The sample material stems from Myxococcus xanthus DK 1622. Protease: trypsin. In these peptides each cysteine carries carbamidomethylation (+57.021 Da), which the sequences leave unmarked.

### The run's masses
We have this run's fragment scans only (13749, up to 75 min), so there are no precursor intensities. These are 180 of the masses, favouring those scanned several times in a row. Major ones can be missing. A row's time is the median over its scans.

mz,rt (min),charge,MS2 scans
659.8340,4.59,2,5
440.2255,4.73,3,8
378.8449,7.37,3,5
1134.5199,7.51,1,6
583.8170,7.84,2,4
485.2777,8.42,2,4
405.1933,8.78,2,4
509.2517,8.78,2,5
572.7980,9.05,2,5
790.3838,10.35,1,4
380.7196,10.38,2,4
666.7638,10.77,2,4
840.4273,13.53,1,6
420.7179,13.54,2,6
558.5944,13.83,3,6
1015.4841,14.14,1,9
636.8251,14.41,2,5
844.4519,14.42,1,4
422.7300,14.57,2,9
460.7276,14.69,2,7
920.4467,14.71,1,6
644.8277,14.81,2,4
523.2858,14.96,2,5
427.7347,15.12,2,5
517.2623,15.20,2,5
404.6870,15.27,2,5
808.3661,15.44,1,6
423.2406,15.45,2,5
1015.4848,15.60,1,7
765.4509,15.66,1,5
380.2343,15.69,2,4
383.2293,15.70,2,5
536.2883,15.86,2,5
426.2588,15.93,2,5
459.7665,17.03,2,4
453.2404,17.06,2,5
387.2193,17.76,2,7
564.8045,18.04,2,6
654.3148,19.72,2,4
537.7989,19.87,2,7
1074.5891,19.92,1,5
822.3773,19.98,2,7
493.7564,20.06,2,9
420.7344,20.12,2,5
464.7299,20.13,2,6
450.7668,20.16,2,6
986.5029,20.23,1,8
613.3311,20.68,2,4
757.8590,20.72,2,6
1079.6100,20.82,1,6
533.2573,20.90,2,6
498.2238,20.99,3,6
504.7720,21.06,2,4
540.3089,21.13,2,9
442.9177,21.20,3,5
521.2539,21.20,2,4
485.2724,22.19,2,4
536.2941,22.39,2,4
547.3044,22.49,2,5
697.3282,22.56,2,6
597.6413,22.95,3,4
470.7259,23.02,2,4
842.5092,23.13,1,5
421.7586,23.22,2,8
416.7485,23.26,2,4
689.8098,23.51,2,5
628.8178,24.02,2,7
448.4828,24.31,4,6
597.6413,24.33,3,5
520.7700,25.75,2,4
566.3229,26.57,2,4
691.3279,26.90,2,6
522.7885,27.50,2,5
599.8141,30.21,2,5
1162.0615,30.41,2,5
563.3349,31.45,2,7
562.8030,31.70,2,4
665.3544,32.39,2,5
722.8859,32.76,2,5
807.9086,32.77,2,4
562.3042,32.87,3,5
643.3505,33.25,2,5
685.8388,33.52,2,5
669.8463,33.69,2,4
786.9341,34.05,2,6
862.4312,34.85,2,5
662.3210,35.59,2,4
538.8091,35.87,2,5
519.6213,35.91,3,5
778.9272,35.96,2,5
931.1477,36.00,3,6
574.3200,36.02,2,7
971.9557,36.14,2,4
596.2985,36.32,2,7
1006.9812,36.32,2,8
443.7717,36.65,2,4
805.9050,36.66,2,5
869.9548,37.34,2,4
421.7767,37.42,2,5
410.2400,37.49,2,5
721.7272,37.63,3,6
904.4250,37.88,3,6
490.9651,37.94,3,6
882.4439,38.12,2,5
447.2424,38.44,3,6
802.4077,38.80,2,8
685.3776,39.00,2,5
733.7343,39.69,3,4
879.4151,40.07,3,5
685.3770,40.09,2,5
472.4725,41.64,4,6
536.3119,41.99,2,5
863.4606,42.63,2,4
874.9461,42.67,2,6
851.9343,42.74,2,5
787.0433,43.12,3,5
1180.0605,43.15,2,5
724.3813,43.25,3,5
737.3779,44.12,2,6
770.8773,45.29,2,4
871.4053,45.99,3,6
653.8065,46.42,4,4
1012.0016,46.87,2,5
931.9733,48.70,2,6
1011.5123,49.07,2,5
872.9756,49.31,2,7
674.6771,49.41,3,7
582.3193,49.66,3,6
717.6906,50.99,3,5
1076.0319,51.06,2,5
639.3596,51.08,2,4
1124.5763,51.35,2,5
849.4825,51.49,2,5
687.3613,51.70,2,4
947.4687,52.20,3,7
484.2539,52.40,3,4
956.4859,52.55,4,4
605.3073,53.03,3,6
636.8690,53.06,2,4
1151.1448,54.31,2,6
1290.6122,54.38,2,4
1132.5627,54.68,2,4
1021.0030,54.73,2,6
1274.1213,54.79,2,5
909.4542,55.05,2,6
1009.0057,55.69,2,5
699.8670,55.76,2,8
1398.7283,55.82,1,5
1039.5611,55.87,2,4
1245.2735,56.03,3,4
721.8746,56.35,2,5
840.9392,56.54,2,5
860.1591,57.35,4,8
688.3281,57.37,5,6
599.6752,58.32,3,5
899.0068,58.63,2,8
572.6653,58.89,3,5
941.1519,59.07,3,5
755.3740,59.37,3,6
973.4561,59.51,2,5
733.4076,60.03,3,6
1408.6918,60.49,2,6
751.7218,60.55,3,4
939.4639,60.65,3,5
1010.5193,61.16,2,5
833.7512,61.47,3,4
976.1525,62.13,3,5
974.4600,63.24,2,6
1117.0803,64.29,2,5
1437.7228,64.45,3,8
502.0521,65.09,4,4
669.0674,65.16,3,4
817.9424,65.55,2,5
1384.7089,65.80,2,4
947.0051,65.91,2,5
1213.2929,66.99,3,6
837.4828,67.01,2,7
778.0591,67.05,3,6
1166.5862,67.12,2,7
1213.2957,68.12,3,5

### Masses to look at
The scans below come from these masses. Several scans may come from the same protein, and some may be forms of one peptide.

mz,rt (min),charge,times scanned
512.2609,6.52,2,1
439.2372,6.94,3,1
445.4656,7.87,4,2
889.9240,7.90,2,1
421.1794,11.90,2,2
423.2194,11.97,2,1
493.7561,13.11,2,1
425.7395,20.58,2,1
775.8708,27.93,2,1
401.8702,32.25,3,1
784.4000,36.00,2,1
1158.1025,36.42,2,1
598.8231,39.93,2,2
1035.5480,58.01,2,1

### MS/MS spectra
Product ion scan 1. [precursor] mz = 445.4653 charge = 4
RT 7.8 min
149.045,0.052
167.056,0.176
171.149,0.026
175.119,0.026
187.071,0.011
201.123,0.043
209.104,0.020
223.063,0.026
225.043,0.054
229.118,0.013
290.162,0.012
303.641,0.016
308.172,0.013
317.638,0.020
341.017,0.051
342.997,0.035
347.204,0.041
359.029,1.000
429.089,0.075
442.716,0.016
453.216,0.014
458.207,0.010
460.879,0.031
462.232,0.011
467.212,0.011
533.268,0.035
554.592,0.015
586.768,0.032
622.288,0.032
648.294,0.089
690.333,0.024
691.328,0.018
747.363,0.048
ID: VEGIHASGGSHVDADATR
Assignment confidence: very strong, 99%
Protein: Lipoprotein (MXAN_0022, Q1DGB8)
Identified fragments: y(1)+ at 175.119 | y(3)+ at 347.204 | y(4)+ at 462.232 | y(5)+ at 533.268 | y(6)+ at 648.294 | y(7)+ at 747.363 | y(8)++ at 442.716 | y(12)++ at 586.768 | y(13)++ at 622.288 | y(14)+++ at 460.879 | b(2)+ at 229.118 | a(2)+ at 201.123

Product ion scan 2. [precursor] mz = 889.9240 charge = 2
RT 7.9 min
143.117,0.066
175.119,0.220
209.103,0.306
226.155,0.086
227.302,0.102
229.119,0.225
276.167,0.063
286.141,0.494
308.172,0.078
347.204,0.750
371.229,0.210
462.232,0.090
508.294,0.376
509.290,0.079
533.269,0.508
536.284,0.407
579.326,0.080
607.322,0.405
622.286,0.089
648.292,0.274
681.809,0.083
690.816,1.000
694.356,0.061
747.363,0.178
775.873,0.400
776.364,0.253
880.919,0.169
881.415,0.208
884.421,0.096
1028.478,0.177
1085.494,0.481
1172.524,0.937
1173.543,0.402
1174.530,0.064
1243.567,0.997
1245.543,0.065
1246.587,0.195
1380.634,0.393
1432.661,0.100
Same neutral mass as scan 1, at another charge and at about the same time. Recurring here: scan 1's b(2)+, y(1)+, y(3)+, y(4)+, y(5)+, y(6)+, y(7)+ and y(13)++.
ID: VEGIHASGGSHVDADATR
Assignment confidence: very strong, 99%
Protein: Lipoprotein (MXAN_0022, Q1DGB8)
Identified fragments: y(1)+ at 175.119 | y(2)+ at 276.167 | y(3)+ at 347.204 | y(4)+ at 462.232 | y(5)+ at 533.269 | y(6)+ at 648.292 | y(7)+ at 747.363 | y(8)+ at 884.421 | y(10)+ at 1028.478 | y(11)+ at 1085.494 | y(12)+ at 1172.524 | y(13)+ at 1243.567 | y(13)++ at 622.286 | y(14)+ at 1380.634 | y(14)++ at 690.816 | y(16)++ at 775.873 | b(2)+ at 229.119 | b(3)+ at 286.141 | b(5)+ at 536.284 | b(6)+ at 607.322 | b(7)+ at 694.356 | b(13)+ at 1246.587 | b(15)+ at 1432.661 | y(14)-H2O++ at 681.809 | a(6)+ at 579.326 | prec-H2O++ at 880.919 | prec-NH3++ at 881.415 | int HA at 209.103 | int GIH at 308.172

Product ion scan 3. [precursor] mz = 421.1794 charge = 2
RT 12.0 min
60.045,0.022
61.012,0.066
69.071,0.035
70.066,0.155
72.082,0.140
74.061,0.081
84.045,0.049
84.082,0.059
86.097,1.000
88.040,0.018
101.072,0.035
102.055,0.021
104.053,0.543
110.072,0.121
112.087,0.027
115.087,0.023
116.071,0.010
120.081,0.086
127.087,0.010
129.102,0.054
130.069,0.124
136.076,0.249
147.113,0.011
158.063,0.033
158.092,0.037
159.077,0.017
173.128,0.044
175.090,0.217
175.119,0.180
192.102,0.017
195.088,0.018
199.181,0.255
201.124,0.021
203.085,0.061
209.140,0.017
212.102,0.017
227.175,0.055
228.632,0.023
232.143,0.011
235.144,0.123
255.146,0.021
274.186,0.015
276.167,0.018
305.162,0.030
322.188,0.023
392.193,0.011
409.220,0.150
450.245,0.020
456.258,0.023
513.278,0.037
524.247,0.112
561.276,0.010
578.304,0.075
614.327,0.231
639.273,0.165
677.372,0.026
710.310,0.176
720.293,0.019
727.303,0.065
ID: MADDSFR
Assignment confidence: very strong, 99%
Protein: Uncharacterized protein (MXAN_3953, Q1D5E0)
Identified fragments: y(1)+ at 175.119 | y(2)+ at 322.188 | y(3)+ at 409.220 | y(4)+ at 524.247 | y(5)+ at 639.273 | y(6)+ at 710.310 | b(2)+ at 203.085 | y(1)-NH3+ at 158.092 | y(2)-NH3+ at 305.162 | y(3)-NH3+ at 392.193 | a(2)+ at 175.090 | imm S at 60.045 | imm D at 88.040 | imm M at 104.053 | imm R-NH3 at 112.087 | imm F at 120.081

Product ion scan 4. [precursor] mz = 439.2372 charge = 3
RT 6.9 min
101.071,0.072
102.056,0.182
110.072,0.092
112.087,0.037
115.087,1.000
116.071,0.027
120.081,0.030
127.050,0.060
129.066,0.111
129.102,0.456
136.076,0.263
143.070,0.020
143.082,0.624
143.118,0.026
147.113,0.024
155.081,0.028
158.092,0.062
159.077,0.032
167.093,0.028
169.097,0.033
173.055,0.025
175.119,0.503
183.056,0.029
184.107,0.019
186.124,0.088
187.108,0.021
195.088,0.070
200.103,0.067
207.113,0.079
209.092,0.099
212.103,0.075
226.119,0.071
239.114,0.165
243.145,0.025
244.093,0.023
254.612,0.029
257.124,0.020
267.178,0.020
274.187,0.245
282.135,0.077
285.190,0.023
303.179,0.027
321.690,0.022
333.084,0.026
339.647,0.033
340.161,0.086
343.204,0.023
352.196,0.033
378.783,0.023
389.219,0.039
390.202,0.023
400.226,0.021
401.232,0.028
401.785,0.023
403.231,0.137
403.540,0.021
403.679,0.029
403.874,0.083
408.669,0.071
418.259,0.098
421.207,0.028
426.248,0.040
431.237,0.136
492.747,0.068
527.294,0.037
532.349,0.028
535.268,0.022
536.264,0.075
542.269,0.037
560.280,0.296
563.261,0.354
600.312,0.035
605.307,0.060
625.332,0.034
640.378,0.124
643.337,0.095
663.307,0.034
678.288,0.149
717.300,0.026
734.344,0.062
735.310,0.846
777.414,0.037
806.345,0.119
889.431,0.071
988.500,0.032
ID: AAGKVDTIEQQR
Assignment confidence: very strong, 99%
Protein: Aspartate kinase/homoserine dehydrogenase (MXAN_2278, Q1DA24)
Identified fragments: y(1)+ at 175.119 | y(2)+ at 303.179 | y(3)+ at 431.237 | y(4)+ at 560.280 | y(7)+ at 889.431 | y(8)+ at 988.500 | b(2)+ at 143.082 | b(3)+ at 200.103 | b(7)+ at 643.337 | y(1)-NH3+ at 158.092 | y(4)-H2O+ at 542.269 | b(7)-H2O+ at 625.332 | a(2)+ at 115.087 | int GKV at 285.190 | imm Q at 101.071 | imm E at 102.056 | imm R-NH3 at 112.087

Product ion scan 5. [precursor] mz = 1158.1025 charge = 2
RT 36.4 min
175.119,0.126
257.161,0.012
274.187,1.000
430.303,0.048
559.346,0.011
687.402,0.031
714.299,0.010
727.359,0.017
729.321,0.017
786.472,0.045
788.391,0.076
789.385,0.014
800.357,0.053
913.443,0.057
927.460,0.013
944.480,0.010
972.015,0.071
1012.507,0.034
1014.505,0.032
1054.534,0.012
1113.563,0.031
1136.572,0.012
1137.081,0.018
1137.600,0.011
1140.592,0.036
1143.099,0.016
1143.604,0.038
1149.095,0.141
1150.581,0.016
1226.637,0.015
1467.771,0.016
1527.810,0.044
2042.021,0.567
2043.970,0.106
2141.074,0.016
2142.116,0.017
ID: VSGEASGGSVLQLVSRPSQSDVR
Assignment confidence: weak, 60%
Protein: Lipoprotein (MXAN_0022, Q1DGB8), if the peptide is right
Identified fragments: y(1)+ at 175.119 | y(2)+ at 274.187 | y(7)+ at 788.391 | y(19)++ at 972.015 | b(11)+ at 944.480 | b(16)+ at 1527.810 | b(21)+ at 2042.021 | b(22)+ at 2141.074 | y(2)-NH3+ at 257.161 | y(8)-NH3+ at 927.460 | y(9)-NH3+ at 1014.505 | y(10)-NH3+ at 1113.563 | y(11)-NH3+ at 1226.637 | y(13)-NH3+ at 1467.771 | b(9)-H2O+ at 714.299 | b(21)-H2O++ at 1012.507 | prec-H2O++ at 1149.095

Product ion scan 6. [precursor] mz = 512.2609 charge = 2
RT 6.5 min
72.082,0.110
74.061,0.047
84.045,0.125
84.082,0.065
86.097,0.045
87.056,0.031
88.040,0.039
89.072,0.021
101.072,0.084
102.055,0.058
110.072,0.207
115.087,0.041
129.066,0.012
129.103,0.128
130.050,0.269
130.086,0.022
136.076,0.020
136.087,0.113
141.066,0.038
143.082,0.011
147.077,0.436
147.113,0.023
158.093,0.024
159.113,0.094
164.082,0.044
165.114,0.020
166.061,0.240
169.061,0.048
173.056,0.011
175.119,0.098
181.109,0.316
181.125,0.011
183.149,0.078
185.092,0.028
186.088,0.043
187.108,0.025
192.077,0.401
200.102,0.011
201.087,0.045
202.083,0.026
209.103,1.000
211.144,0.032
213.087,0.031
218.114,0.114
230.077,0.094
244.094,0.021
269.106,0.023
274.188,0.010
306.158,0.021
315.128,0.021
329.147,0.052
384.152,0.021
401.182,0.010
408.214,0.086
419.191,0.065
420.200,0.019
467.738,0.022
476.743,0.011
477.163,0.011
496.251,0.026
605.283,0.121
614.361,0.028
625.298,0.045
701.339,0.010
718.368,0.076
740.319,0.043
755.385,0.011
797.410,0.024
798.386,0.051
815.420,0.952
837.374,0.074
ID: AHPLGQNMR
Assignment confidence: very strong, 99%
Protein: Uncharacterized protein (MXAN_3953, Q1D5E0)
Identified fragments: y(1)+ at 175.119 | y(3)+ at 420.200 | y(5)+ at 605.283 | y(7)+ at 815.420 | y(7)++ at 408.214 | y(8)++ at 476.743 | b(2)+ at 209.103 | b(3)+ at 306.158 | b(7)+ at 718.368 | y(1)-NH3+ at 158.093 | y(7)-NH3+ at 798.386 | b(7)-NH3+ at 701.339 | a(2)+ at 181.109 | int PL-CO at 183.149 | int GQ at 186.088 | int PL at 211.144 | imm Q-NH3 at 84.045 | imm L/I at 86.097 | imm N at 87.056 | imm Q at 101.072 | imm H at 110.072

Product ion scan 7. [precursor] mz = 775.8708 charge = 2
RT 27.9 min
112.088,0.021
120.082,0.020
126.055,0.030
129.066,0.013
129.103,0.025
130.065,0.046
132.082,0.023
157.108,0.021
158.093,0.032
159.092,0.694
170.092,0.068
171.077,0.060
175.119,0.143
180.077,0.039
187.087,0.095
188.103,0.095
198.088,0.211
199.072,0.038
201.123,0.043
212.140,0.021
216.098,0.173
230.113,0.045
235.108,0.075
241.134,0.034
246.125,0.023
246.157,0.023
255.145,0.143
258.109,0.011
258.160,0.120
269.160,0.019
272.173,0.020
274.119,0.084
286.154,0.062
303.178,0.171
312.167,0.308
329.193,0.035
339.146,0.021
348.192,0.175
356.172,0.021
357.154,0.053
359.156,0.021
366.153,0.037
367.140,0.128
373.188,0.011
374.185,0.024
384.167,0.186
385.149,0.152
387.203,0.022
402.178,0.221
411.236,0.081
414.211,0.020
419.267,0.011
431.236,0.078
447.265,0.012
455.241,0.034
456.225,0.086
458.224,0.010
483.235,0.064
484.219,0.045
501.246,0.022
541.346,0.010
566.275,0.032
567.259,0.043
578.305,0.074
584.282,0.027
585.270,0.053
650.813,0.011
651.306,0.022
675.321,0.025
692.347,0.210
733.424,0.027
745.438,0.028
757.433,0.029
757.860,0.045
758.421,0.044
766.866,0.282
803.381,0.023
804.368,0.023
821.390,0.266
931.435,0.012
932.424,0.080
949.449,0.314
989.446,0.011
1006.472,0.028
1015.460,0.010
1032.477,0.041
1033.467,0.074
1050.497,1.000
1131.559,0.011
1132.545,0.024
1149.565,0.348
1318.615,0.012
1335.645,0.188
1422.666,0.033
ID: QSWVTQENFQGAR
Assignment confidence: very strong, 99%
Protein: Uncharacterized protein (MXAN_3953, Q1D5E0)
Identified fragments: y(1)+ at 175.119 | y(2)+ at 246.157 | y(3)+ at 303.178 | y(4)+ at 431.236 | y(5)+ at 578.305 | y(6)+ at 692.347 | y(7)+ at 821.390 | y(8)+ at 949.449 | y(9)+ at 1050.497 | y(10)+ at 1149.565 | y(11)+ at 1335.645 | y(12)+ at 1422.666 | b(2)+ at 216.098 | b(3)+ at 402.178 | b(4)+ at 501.246 | y(1)-H2O+ at 157.108 | y(1)-NH3+ at 158.093 | y(3)-NH3+ at 286.154 | y(4)-NH3+ at 414.211 | y(6)-NH3+ at 675.321 | y(7)-H2O+ at 803.381 | y(7)-NH3+ at 804.368 | y(8)-H2O+ at 931.435 | y(8)-NH3+ at 932.424 | y(9)-H2O+ at 1032.477 | y(9)-NH3+ at 1033.467 | y(10)-H2O+ at 1131.559 | y(10)-NH3+ at 1132.545 | y(10)-H2O++ at 566.275 | y(11)-NH3+ at 1318.615 | b(2)-H2O+ at 198.088 | b(2)-NH3+ at 199.072 | b(3)-H2O+ at 384.167 | b(3)-NH3+ at 385.149 | b(4)-H2O+ at 483.235 | b(4)-NH3+ at 484.219 | b(5)-H2O+ at 584.282 | b(5)-NH3+ at 585.270 | a(2)+ at 188.103 | a(3)+ at 374.185 | prec-H2O++ at 766.866 | int GA at 129.066 | int VT at 201.123 | int TQ at 230.113 | int SW-CO at 246.125 | int QE at 258.109 | int SW at 274.119 | int TQE at 359.156 | int SWV at 373.188 | int WVT at 387.203 | int VTQE at 458.224 | imm R-NH3 at 112.088 | imm F at 120.082 | imm W at 159.092

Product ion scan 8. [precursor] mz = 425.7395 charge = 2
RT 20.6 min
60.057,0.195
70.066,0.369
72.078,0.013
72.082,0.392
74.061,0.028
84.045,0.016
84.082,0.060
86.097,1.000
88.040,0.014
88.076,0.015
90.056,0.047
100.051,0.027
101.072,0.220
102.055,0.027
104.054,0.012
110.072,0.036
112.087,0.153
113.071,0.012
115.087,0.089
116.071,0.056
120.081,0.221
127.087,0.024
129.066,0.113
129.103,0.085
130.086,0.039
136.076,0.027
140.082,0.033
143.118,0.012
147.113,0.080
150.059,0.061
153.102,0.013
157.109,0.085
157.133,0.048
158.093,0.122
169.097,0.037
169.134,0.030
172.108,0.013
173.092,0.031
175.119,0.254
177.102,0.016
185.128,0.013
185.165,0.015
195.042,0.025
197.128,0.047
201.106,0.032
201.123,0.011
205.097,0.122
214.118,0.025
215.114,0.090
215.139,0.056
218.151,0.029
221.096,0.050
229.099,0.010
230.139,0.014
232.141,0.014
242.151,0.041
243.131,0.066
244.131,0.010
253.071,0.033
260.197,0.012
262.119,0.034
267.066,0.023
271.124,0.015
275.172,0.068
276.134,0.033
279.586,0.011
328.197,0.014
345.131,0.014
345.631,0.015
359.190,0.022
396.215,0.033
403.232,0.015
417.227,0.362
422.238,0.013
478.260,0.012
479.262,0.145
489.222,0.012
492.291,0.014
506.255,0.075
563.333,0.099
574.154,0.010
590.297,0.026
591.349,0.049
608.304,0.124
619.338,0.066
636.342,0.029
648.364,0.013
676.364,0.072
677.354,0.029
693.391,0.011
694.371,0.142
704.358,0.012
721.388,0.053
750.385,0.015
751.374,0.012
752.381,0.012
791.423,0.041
ID: RMAFLGR
Assignment confidence: very strong, 99%
Protein: Uncharacterized protein (MXAN_3953, Q1D5E0)
Identified fragments: y(1)+ at 175.119 | y(2)+ at 232.141 | y(4)+ at 492.291 | y(5)+ at 563.333 | y(6)+ at 694.371 | b(3)+ at 359.190 | b(4)+ at 506.255 | b(5)+ at 619.338 | b(6)+ at 676.364 | y(1)-H2O+ at 157.109 | y(1)-NH3+ at 158.093 | y(2)-NH3+ at 215.114 | y(3)-NH3+ at 328.197 | b(2)-NH3+ at 271.124 | b(4)-NH3+ at 489.222 | a(4)+ at 478.260 | a(5)+ at 591.349 | a(6)+ at 648.364 | prec-NH3++ at 417.227 | imm L/I at 86.097 | imm M at 104.054 | imm R-NH3 at 112.087 | imm F at 120.081

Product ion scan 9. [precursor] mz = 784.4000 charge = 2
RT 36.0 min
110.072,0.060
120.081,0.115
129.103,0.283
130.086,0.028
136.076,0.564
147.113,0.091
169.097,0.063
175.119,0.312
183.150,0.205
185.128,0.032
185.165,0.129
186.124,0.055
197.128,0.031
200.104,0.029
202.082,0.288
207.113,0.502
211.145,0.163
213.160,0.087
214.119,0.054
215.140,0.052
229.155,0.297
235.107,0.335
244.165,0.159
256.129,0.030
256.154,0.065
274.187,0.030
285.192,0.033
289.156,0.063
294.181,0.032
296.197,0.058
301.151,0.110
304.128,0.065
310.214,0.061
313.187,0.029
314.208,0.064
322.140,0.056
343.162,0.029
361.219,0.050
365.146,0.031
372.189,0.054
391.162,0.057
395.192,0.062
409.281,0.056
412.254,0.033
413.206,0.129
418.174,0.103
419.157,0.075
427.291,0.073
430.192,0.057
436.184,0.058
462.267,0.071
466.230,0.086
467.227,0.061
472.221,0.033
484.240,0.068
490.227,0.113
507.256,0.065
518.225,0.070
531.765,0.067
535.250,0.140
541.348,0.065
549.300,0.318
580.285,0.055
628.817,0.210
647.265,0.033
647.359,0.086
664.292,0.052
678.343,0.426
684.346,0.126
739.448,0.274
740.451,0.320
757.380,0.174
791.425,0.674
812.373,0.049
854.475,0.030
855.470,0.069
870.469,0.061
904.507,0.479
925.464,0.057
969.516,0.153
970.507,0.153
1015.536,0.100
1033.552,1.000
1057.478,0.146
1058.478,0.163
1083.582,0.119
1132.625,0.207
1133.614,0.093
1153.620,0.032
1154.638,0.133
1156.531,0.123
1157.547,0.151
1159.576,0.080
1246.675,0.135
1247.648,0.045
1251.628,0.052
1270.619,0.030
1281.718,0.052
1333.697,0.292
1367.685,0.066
ID: AYSNVEILESTSVR
Assignment confidence: very strong, 99%
Protein: FAD-binding domain protein (MXAN_4302, Q1D4E6)
Identified fragments: y(1)+ at 175.119 | y(2)+ at 274.187 | y(3)+ at 361.219 | y(4)+ at 462.267 | y(5)+ at 549.300 | y(6)+ at 678.343 | y(7)+ at 791.425 | y(8)+ at 904.507 | y(9)+ at 1033.552 | y(10)+ at 1132.625 | y(11)+ at 1246.675 | y(12)+ at 1333.697 | b(2)+ at 235.107 | b(3)+ at 322.140 | b(4)+ at 436.184 | b(5)+ at 535.250 | b(6)+ at 664.292 | y(9)-H2O+ at 1015.536 | b(3)-H2O+ at 304.128 | b(4)-H2O+ at 418.174 | b(4)-NH3+ at 419.157 | b(5)-NH3+ at 518.225 | b(6)-NH3+ at 647.265 | a(2)+ at 207.113 | a(5)+ at 507.256 | int NV-CO at 186.124 | int SN at 202.082 | int NV at 214.119 | int SNV at 301.151 | int NVE at 343.162 | int YSN at 365.146 | int SNVE at 430.192 | imm Y at 136.076

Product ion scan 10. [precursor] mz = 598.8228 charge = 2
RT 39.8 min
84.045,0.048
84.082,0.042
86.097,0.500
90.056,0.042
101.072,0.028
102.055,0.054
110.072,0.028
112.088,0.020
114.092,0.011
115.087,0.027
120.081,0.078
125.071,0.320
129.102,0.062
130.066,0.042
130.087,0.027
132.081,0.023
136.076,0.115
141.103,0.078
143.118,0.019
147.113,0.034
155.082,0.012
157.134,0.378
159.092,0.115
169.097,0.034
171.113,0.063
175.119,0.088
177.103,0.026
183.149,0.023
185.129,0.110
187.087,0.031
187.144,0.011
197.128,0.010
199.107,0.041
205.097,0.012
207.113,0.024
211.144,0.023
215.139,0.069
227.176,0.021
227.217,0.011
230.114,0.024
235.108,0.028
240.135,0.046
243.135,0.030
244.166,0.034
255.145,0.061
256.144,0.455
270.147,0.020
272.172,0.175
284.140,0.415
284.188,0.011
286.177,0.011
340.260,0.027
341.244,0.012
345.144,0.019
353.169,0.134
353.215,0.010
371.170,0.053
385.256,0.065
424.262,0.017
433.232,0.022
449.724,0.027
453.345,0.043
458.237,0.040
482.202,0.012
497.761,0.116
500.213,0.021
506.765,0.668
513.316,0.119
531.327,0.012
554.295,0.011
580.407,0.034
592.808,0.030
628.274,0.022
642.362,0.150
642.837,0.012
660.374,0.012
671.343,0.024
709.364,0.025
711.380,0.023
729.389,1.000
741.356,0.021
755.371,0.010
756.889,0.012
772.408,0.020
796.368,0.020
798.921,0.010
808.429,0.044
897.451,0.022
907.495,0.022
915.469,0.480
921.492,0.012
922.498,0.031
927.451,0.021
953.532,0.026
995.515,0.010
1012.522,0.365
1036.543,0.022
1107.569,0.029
ID: ALPWSEQLPR
Assignment confidence: very strong, 99%
Protein: Uncharacterized protein (MXAN_3953, Q1D5E0)
Identified fragments: y(1)+ at 175.119 | y(2)+ at 272.172 | y(3)+ at 385.256 | y(4)+ at 513.316 | y(5)+ at 642.362 | y(6)+ at 729.389 | y(7)+ at 915.469 | y(7)++ at 458.237 | y(8)+ at 1012.522 | y(8)++ at 506.765 | b(2)+ at 185.129 | y(2)-NH3+ at 255.145 | y(6)-H2O+ at 711.380 | y(7)-H2O+ at 897.451 | y(7)-NH3++ at 449.724 | y(8)-H2O++ at 497.761 | a(2)+ at 157.134 | int LP-CO at 183.149 | int LP at 211.144 | int PW-CO at 256.144 | int PW at 284.140 | int PWS at 371.170 | int PWSE at 500.213 | int PWSEQ at 628.274 | int PWSEQL at 741.356 | imm E-H2O at 84.045 | imm L/I at 86.097 | imm Q at 101.072 | imm E at 102.055 | imm R-NH3 at 112.088 | imm W at 159.092
Probable co-eluting peptide: TPAALAYAEVVDRYQK [z=3] - y(1)+ at 147.113 | b(2)+ at 199.107 | b(3)+ at 270.147 | y(5)+ at 709.364 | y(6)+ at 808.429 | y(7)+ at 907.495 | y(8)+ at 1036.543

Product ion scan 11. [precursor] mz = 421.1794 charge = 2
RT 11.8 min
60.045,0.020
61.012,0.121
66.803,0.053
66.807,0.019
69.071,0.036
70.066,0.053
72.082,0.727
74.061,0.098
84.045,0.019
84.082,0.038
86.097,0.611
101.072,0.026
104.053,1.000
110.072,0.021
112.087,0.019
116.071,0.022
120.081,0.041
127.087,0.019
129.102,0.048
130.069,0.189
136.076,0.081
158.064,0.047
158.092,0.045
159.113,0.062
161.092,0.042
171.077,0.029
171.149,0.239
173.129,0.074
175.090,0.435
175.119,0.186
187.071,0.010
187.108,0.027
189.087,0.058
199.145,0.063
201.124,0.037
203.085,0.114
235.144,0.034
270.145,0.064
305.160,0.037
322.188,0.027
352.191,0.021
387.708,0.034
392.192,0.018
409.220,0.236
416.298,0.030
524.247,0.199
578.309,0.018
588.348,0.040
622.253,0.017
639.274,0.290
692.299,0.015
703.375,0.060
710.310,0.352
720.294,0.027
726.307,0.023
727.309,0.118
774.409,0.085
Same precursor as scan 3 and at about the same time. The peaks in common include that scan's b(2)+, y(1)+, y(2)+, y(3)+, y(4)+, y(5)+ and y(6)+.
ID: MADDSFR
Assignment confidence: very strong, 99%
Protein: Uncharacterized protein (MXAN_3953, Q1D5E0)
Identified fragments: y(1)+ at 175.119 | y(2)+ at 322.188 | y(3)+ at 409.220 | y(4)+ at 524.247 | y(5)+ at 639.274 | y(6)+ at 710.310 | b(2)+ at 203.085 | y(1)-NH3+ at 158.092 | y(2)-NH3+ at 305.160 | y(3)-NH3+ at 392.192 | y(5)-NH3+ at 622.253 | y(6)-H2O+ at 692.299 | a(2)+ at 175.090 | int AD at 187.071 | imm S at 60.045 | imm M at 104.053 | imm R-NH3 at 112.087 | imm F at 120.081

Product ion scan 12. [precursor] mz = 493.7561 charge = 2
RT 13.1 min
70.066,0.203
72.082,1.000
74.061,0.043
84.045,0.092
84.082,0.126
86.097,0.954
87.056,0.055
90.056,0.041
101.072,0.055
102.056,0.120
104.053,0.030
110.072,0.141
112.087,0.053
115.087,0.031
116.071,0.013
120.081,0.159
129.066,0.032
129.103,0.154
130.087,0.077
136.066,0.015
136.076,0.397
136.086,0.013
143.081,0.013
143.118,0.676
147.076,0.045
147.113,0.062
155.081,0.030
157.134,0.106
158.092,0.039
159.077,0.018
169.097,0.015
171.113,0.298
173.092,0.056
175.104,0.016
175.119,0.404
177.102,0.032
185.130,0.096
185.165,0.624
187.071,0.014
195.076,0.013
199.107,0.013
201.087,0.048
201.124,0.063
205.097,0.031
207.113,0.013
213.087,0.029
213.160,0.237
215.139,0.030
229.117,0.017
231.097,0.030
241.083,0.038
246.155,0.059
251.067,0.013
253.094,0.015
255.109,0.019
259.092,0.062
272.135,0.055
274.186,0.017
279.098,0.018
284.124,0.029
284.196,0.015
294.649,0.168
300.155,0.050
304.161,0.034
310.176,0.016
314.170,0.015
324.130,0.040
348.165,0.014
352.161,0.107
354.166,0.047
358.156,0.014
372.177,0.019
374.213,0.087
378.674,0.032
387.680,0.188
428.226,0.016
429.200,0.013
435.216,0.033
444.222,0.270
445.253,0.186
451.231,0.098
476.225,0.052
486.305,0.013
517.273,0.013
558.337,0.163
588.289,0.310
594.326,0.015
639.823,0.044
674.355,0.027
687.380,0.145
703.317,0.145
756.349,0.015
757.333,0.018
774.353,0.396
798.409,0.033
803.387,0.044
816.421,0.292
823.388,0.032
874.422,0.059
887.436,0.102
ID: VLADHFER
Assignment confidence: very strong, 99%
Protein: FAD-binding domain protein (MXAN_4302, Q1D4E6)
Identified fragments: y(1)+ at 175.119 | y(2)+ at 304.161 | y(3)+ at 451.231 | y(4)+ at 588.289 | y(4)++ at 294.649 | y(5)+ at 703.317 | y(5)++ at 352.161 | y(6)+ at 774.353 | y(6)++ at 387.680 | y(7)+ at 887.436 | y(7)++ at 444.222 | b(2)+ at 213.160 | b(3)+ at 284.196 | y(1)-NH3+ at 158.092 | y(6)-H2O+ at 756.349 | y(6)-NH3+ at 757.333 | y(6)-H2O++ at 378.674 | y(7)-H2O++ at 435.216 | a(2)+ at 185.165 | int LA-CO at 157.134 | int AD-CO at 159.077 | int LA at 185.130 | int AD at 187.071 | int DH at 253.094 | int LAD at 300.155 | int ADH at 324.130 | imm V at 72.082 | imm E-H2O at 84.045 | imm L/I at 86.097 | imm E at 102.056 | imm H at 110.072 | imm R-NH3 at 112.087 | imm F at 120.081

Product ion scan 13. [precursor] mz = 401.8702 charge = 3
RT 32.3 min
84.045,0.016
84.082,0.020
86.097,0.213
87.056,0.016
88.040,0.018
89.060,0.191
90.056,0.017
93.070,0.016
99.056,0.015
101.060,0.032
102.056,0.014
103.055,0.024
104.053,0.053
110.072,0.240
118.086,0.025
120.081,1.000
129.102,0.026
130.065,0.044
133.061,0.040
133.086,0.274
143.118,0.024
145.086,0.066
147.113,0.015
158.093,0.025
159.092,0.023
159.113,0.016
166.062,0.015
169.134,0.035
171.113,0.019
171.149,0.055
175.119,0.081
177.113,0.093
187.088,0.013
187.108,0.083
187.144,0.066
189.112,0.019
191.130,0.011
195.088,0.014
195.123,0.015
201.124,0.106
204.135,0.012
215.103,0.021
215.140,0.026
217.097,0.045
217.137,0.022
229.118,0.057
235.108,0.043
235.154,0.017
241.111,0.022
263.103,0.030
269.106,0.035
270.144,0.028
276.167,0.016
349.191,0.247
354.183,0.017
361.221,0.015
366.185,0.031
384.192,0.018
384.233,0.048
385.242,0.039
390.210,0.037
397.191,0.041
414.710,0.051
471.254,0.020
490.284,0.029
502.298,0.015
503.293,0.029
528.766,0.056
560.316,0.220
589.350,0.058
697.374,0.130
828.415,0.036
ID: FDLMHGINTR
Assignment confidence: very strong, 99%
Protein: Oxidoreductase, short chain dehydrogenase/reductase family (MXAN_7310, Q1CW00)
Identified fragments: y(1)+ at 175.119 | y(2)+ at 276.167 | y(3)+ at 390.210 | y(4)+ at 503.293 | y(5)+ at 560.316 | y(6)+ at 697.374 | y(6)++ at 349.191 | y(7)+ at 828.415 | y(7)++ at 414.710 | y(8)++ at 471.254 | y(9)++ at 528.766 | b(2)+ at 263.103 | y(1)-NH3+ at 158.093 | a(2)+ at 235.108 | int GI-CO at 143.118 | int GI at 171.113 | int HG at 195.088 | int DL-CO at 201.124 | int DL at 229.118 | int MH-CO at 241.111 | int MH at 269.106 | imm L/I at 86.097 | imm N at 87.056 | imm D at 88.040 | imm M at 104.053 | imm H at 110.072 | imm F at 120.081

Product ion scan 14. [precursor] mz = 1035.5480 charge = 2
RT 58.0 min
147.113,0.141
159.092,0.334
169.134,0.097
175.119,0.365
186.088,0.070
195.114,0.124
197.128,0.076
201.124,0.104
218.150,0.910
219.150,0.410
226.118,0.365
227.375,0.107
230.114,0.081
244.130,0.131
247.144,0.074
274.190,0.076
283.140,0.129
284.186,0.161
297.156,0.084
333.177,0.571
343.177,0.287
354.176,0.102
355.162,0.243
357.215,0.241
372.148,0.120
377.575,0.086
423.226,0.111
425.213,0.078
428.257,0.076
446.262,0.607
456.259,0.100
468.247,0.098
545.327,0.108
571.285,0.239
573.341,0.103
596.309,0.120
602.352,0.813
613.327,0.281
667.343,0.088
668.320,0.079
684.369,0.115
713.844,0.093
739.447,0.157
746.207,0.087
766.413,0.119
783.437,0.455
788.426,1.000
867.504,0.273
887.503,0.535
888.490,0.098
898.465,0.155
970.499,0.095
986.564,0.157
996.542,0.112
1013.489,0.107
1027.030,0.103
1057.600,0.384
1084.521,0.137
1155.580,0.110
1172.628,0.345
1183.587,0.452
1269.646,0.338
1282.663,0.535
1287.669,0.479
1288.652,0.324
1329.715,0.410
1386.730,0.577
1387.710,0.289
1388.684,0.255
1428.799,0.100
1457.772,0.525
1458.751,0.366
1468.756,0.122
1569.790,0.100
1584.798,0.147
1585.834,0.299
ID: KDLQQAVDDAVVWGVLDAK
Assignment confidence: very strong, 99%
Protein: Uncharacterized protein (MXAN_3953, Q1D5E0)
Identified fragments: y(1)+ at 147.113 | y(2)+ at 218.150 | y(3)+ at 333.177 | y(4)+ at 446.262 | y(5)+ at 545.327 | y(6)+ at 602.352 | y(7)+ at 788.426 | y(8)+ at 887.503 | y(9)+ at 986.564 | y(10)+ at 1057.600 | y(11)+ at 1172.628 | y(12)+ at 1287.669 | y(13)+ at 1386.730 | y(14)+ at 1457.772 | y(15)+ at 1585.834 | b(2)+ at 244.130 | b(3)+ at 357.215 | b(5)+ at 613.327 | b(6)+ at 684.369 | b(7)+ at 783.437 | b(8)+ at 898.465 | b(9)+ at 1013.489 | b(10)+ at 1084.521 | b(11)+ at 1183.587 | b(12)+ at 1282.663 | b(13)+ at 1468.756 | y(2)-NH3+ at 201.124 | y(4)-H2O+ at 428.257 | y(12)-H2O+ at 1269.646 | b(2)-H2O+ at 226.118 | b(4)-NH3+ at 468.247 | b(5)-NH3+ at 596.309 | b(6)-NH3+ at 667.343 | b(7)-NH3+ at 766.413 | prec-NH3++ at 1027.030 | int VWG at 343.177 | int AVVW at 456.259 | imm W at 159.092

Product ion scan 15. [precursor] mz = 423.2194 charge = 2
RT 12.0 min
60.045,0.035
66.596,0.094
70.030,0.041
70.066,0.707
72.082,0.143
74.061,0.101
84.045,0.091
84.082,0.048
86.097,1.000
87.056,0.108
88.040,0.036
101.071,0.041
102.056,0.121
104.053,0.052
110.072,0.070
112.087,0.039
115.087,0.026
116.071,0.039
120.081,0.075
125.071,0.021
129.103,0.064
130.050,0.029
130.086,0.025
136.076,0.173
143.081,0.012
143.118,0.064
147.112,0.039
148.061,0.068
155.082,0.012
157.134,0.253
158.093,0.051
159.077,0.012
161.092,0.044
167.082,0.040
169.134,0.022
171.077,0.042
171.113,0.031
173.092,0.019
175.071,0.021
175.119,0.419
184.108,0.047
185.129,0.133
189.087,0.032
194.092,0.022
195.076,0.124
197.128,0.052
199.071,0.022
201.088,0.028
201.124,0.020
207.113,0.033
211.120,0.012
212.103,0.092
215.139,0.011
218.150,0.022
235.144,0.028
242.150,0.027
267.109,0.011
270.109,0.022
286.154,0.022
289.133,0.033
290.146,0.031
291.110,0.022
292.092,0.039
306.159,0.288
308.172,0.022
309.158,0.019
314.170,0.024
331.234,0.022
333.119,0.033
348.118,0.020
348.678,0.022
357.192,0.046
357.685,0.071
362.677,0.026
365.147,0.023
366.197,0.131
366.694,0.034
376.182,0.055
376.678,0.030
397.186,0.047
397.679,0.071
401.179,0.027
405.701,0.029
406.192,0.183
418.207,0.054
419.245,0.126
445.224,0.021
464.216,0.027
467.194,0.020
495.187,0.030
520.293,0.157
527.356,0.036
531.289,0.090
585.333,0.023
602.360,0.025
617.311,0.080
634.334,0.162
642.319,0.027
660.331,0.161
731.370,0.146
ID: NPNTLMR
Assignment confidence: very strong, 99%
Protein: Uncharacterized protein (MXAN_3953, Q1D5E0)
Identified fragments: y(1)+ at 175.119 | y(2)+ at 306.159 | y(3)+ at 419.245 | y(4)+ at 520.293 | y(5)+ at 634.334 | y(6)++ at 366.197 | b(2)+ at 212.103 | y(1)-NH3+ at 158.093 | y(2)-NH3+ at 289.133 | y(5)-NH3+ at 617.311 | y(5)-NH3++ at 309.158 | y(6)-H2O++ at 357.192 | y(6)-NH3++ at 357.685 | b(2)-H2O+ at 194.092 | b(2)-NH3+ at 195.076 | a(1)+ at 87.056 | a(2)+ at 184.108 | int TL-H2O at 197.128 | int TL at 215.139 | imm P at 70.066 | imm T at 74.061 | imm L/I at 86.097 | imm M at 104.053 | imm R-NH3 at 112.087

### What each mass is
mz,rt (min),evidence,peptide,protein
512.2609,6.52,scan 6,AHPLGQNMR,Uncharacterized protein (Q1D5E0)
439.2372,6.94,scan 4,AAGKVDTIEQQR,Aspartate kinase/homoserine dehydrogenase (Q1DA24)
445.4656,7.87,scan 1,VEGIHASGGSHVDADATR,Lipoprotein (Q1DGB8)
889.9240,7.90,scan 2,VEGIHASGGSHVDADATR,Lipoprotein (Q1DGB8)
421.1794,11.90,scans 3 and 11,MADDSFR,Uncharacterized protein (Q1D5E0)
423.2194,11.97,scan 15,NPNTLMR,Uncharacterized protein (Q1D5E0)
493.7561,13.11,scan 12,VLADHFER,FAD-binding domain protein (Q1D4E6)
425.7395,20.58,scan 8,RMAFLGR,Uncharacterized protein (Q1D5E0)
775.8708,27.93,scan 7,QSWVTQENFQGAR,Uncharacterized protein (Q1D5E0)
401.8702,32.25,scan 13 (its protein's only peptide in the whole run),FDLMHGINTR,"Oxidoreductase, short chain dehydrogenase/reductase family (Q1CW00) (rests on one peptide)"
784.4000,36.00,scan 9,AYSNVEILESTSVR,FAD-binding domain protein (Q1D4E6)
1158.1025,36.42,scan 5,VSGEASGGSVLQLVSRPSQSDVR (uncertain),"Lipoprotein (Q1DGB8), if the peptide is right"
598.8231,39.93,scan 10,ALPWSEQLPR,Uncharacterized protein (Q1D5E0)
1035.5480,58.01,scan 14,KDLQQAVDDAVVWGVLDAK,Uncharacterized protein (Q1D5E0)

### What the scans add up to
- Scans 3, 6, 7, 8, 10, 11, 14 and 15: 7 peptides of Uncharacterized protein (MXAN_3953, Q1D5E0). These scans cover residues 213-221, 531-550, 602-620, 646-652, 673-682 and 763-769 of its 857 residues.
- Scans 9 and 12: 2 peptides of FAD-binding domain protein (MXAN_4302, Q1D4E6). These scans cover residues 23-30 and 125-138 of its 847 residues.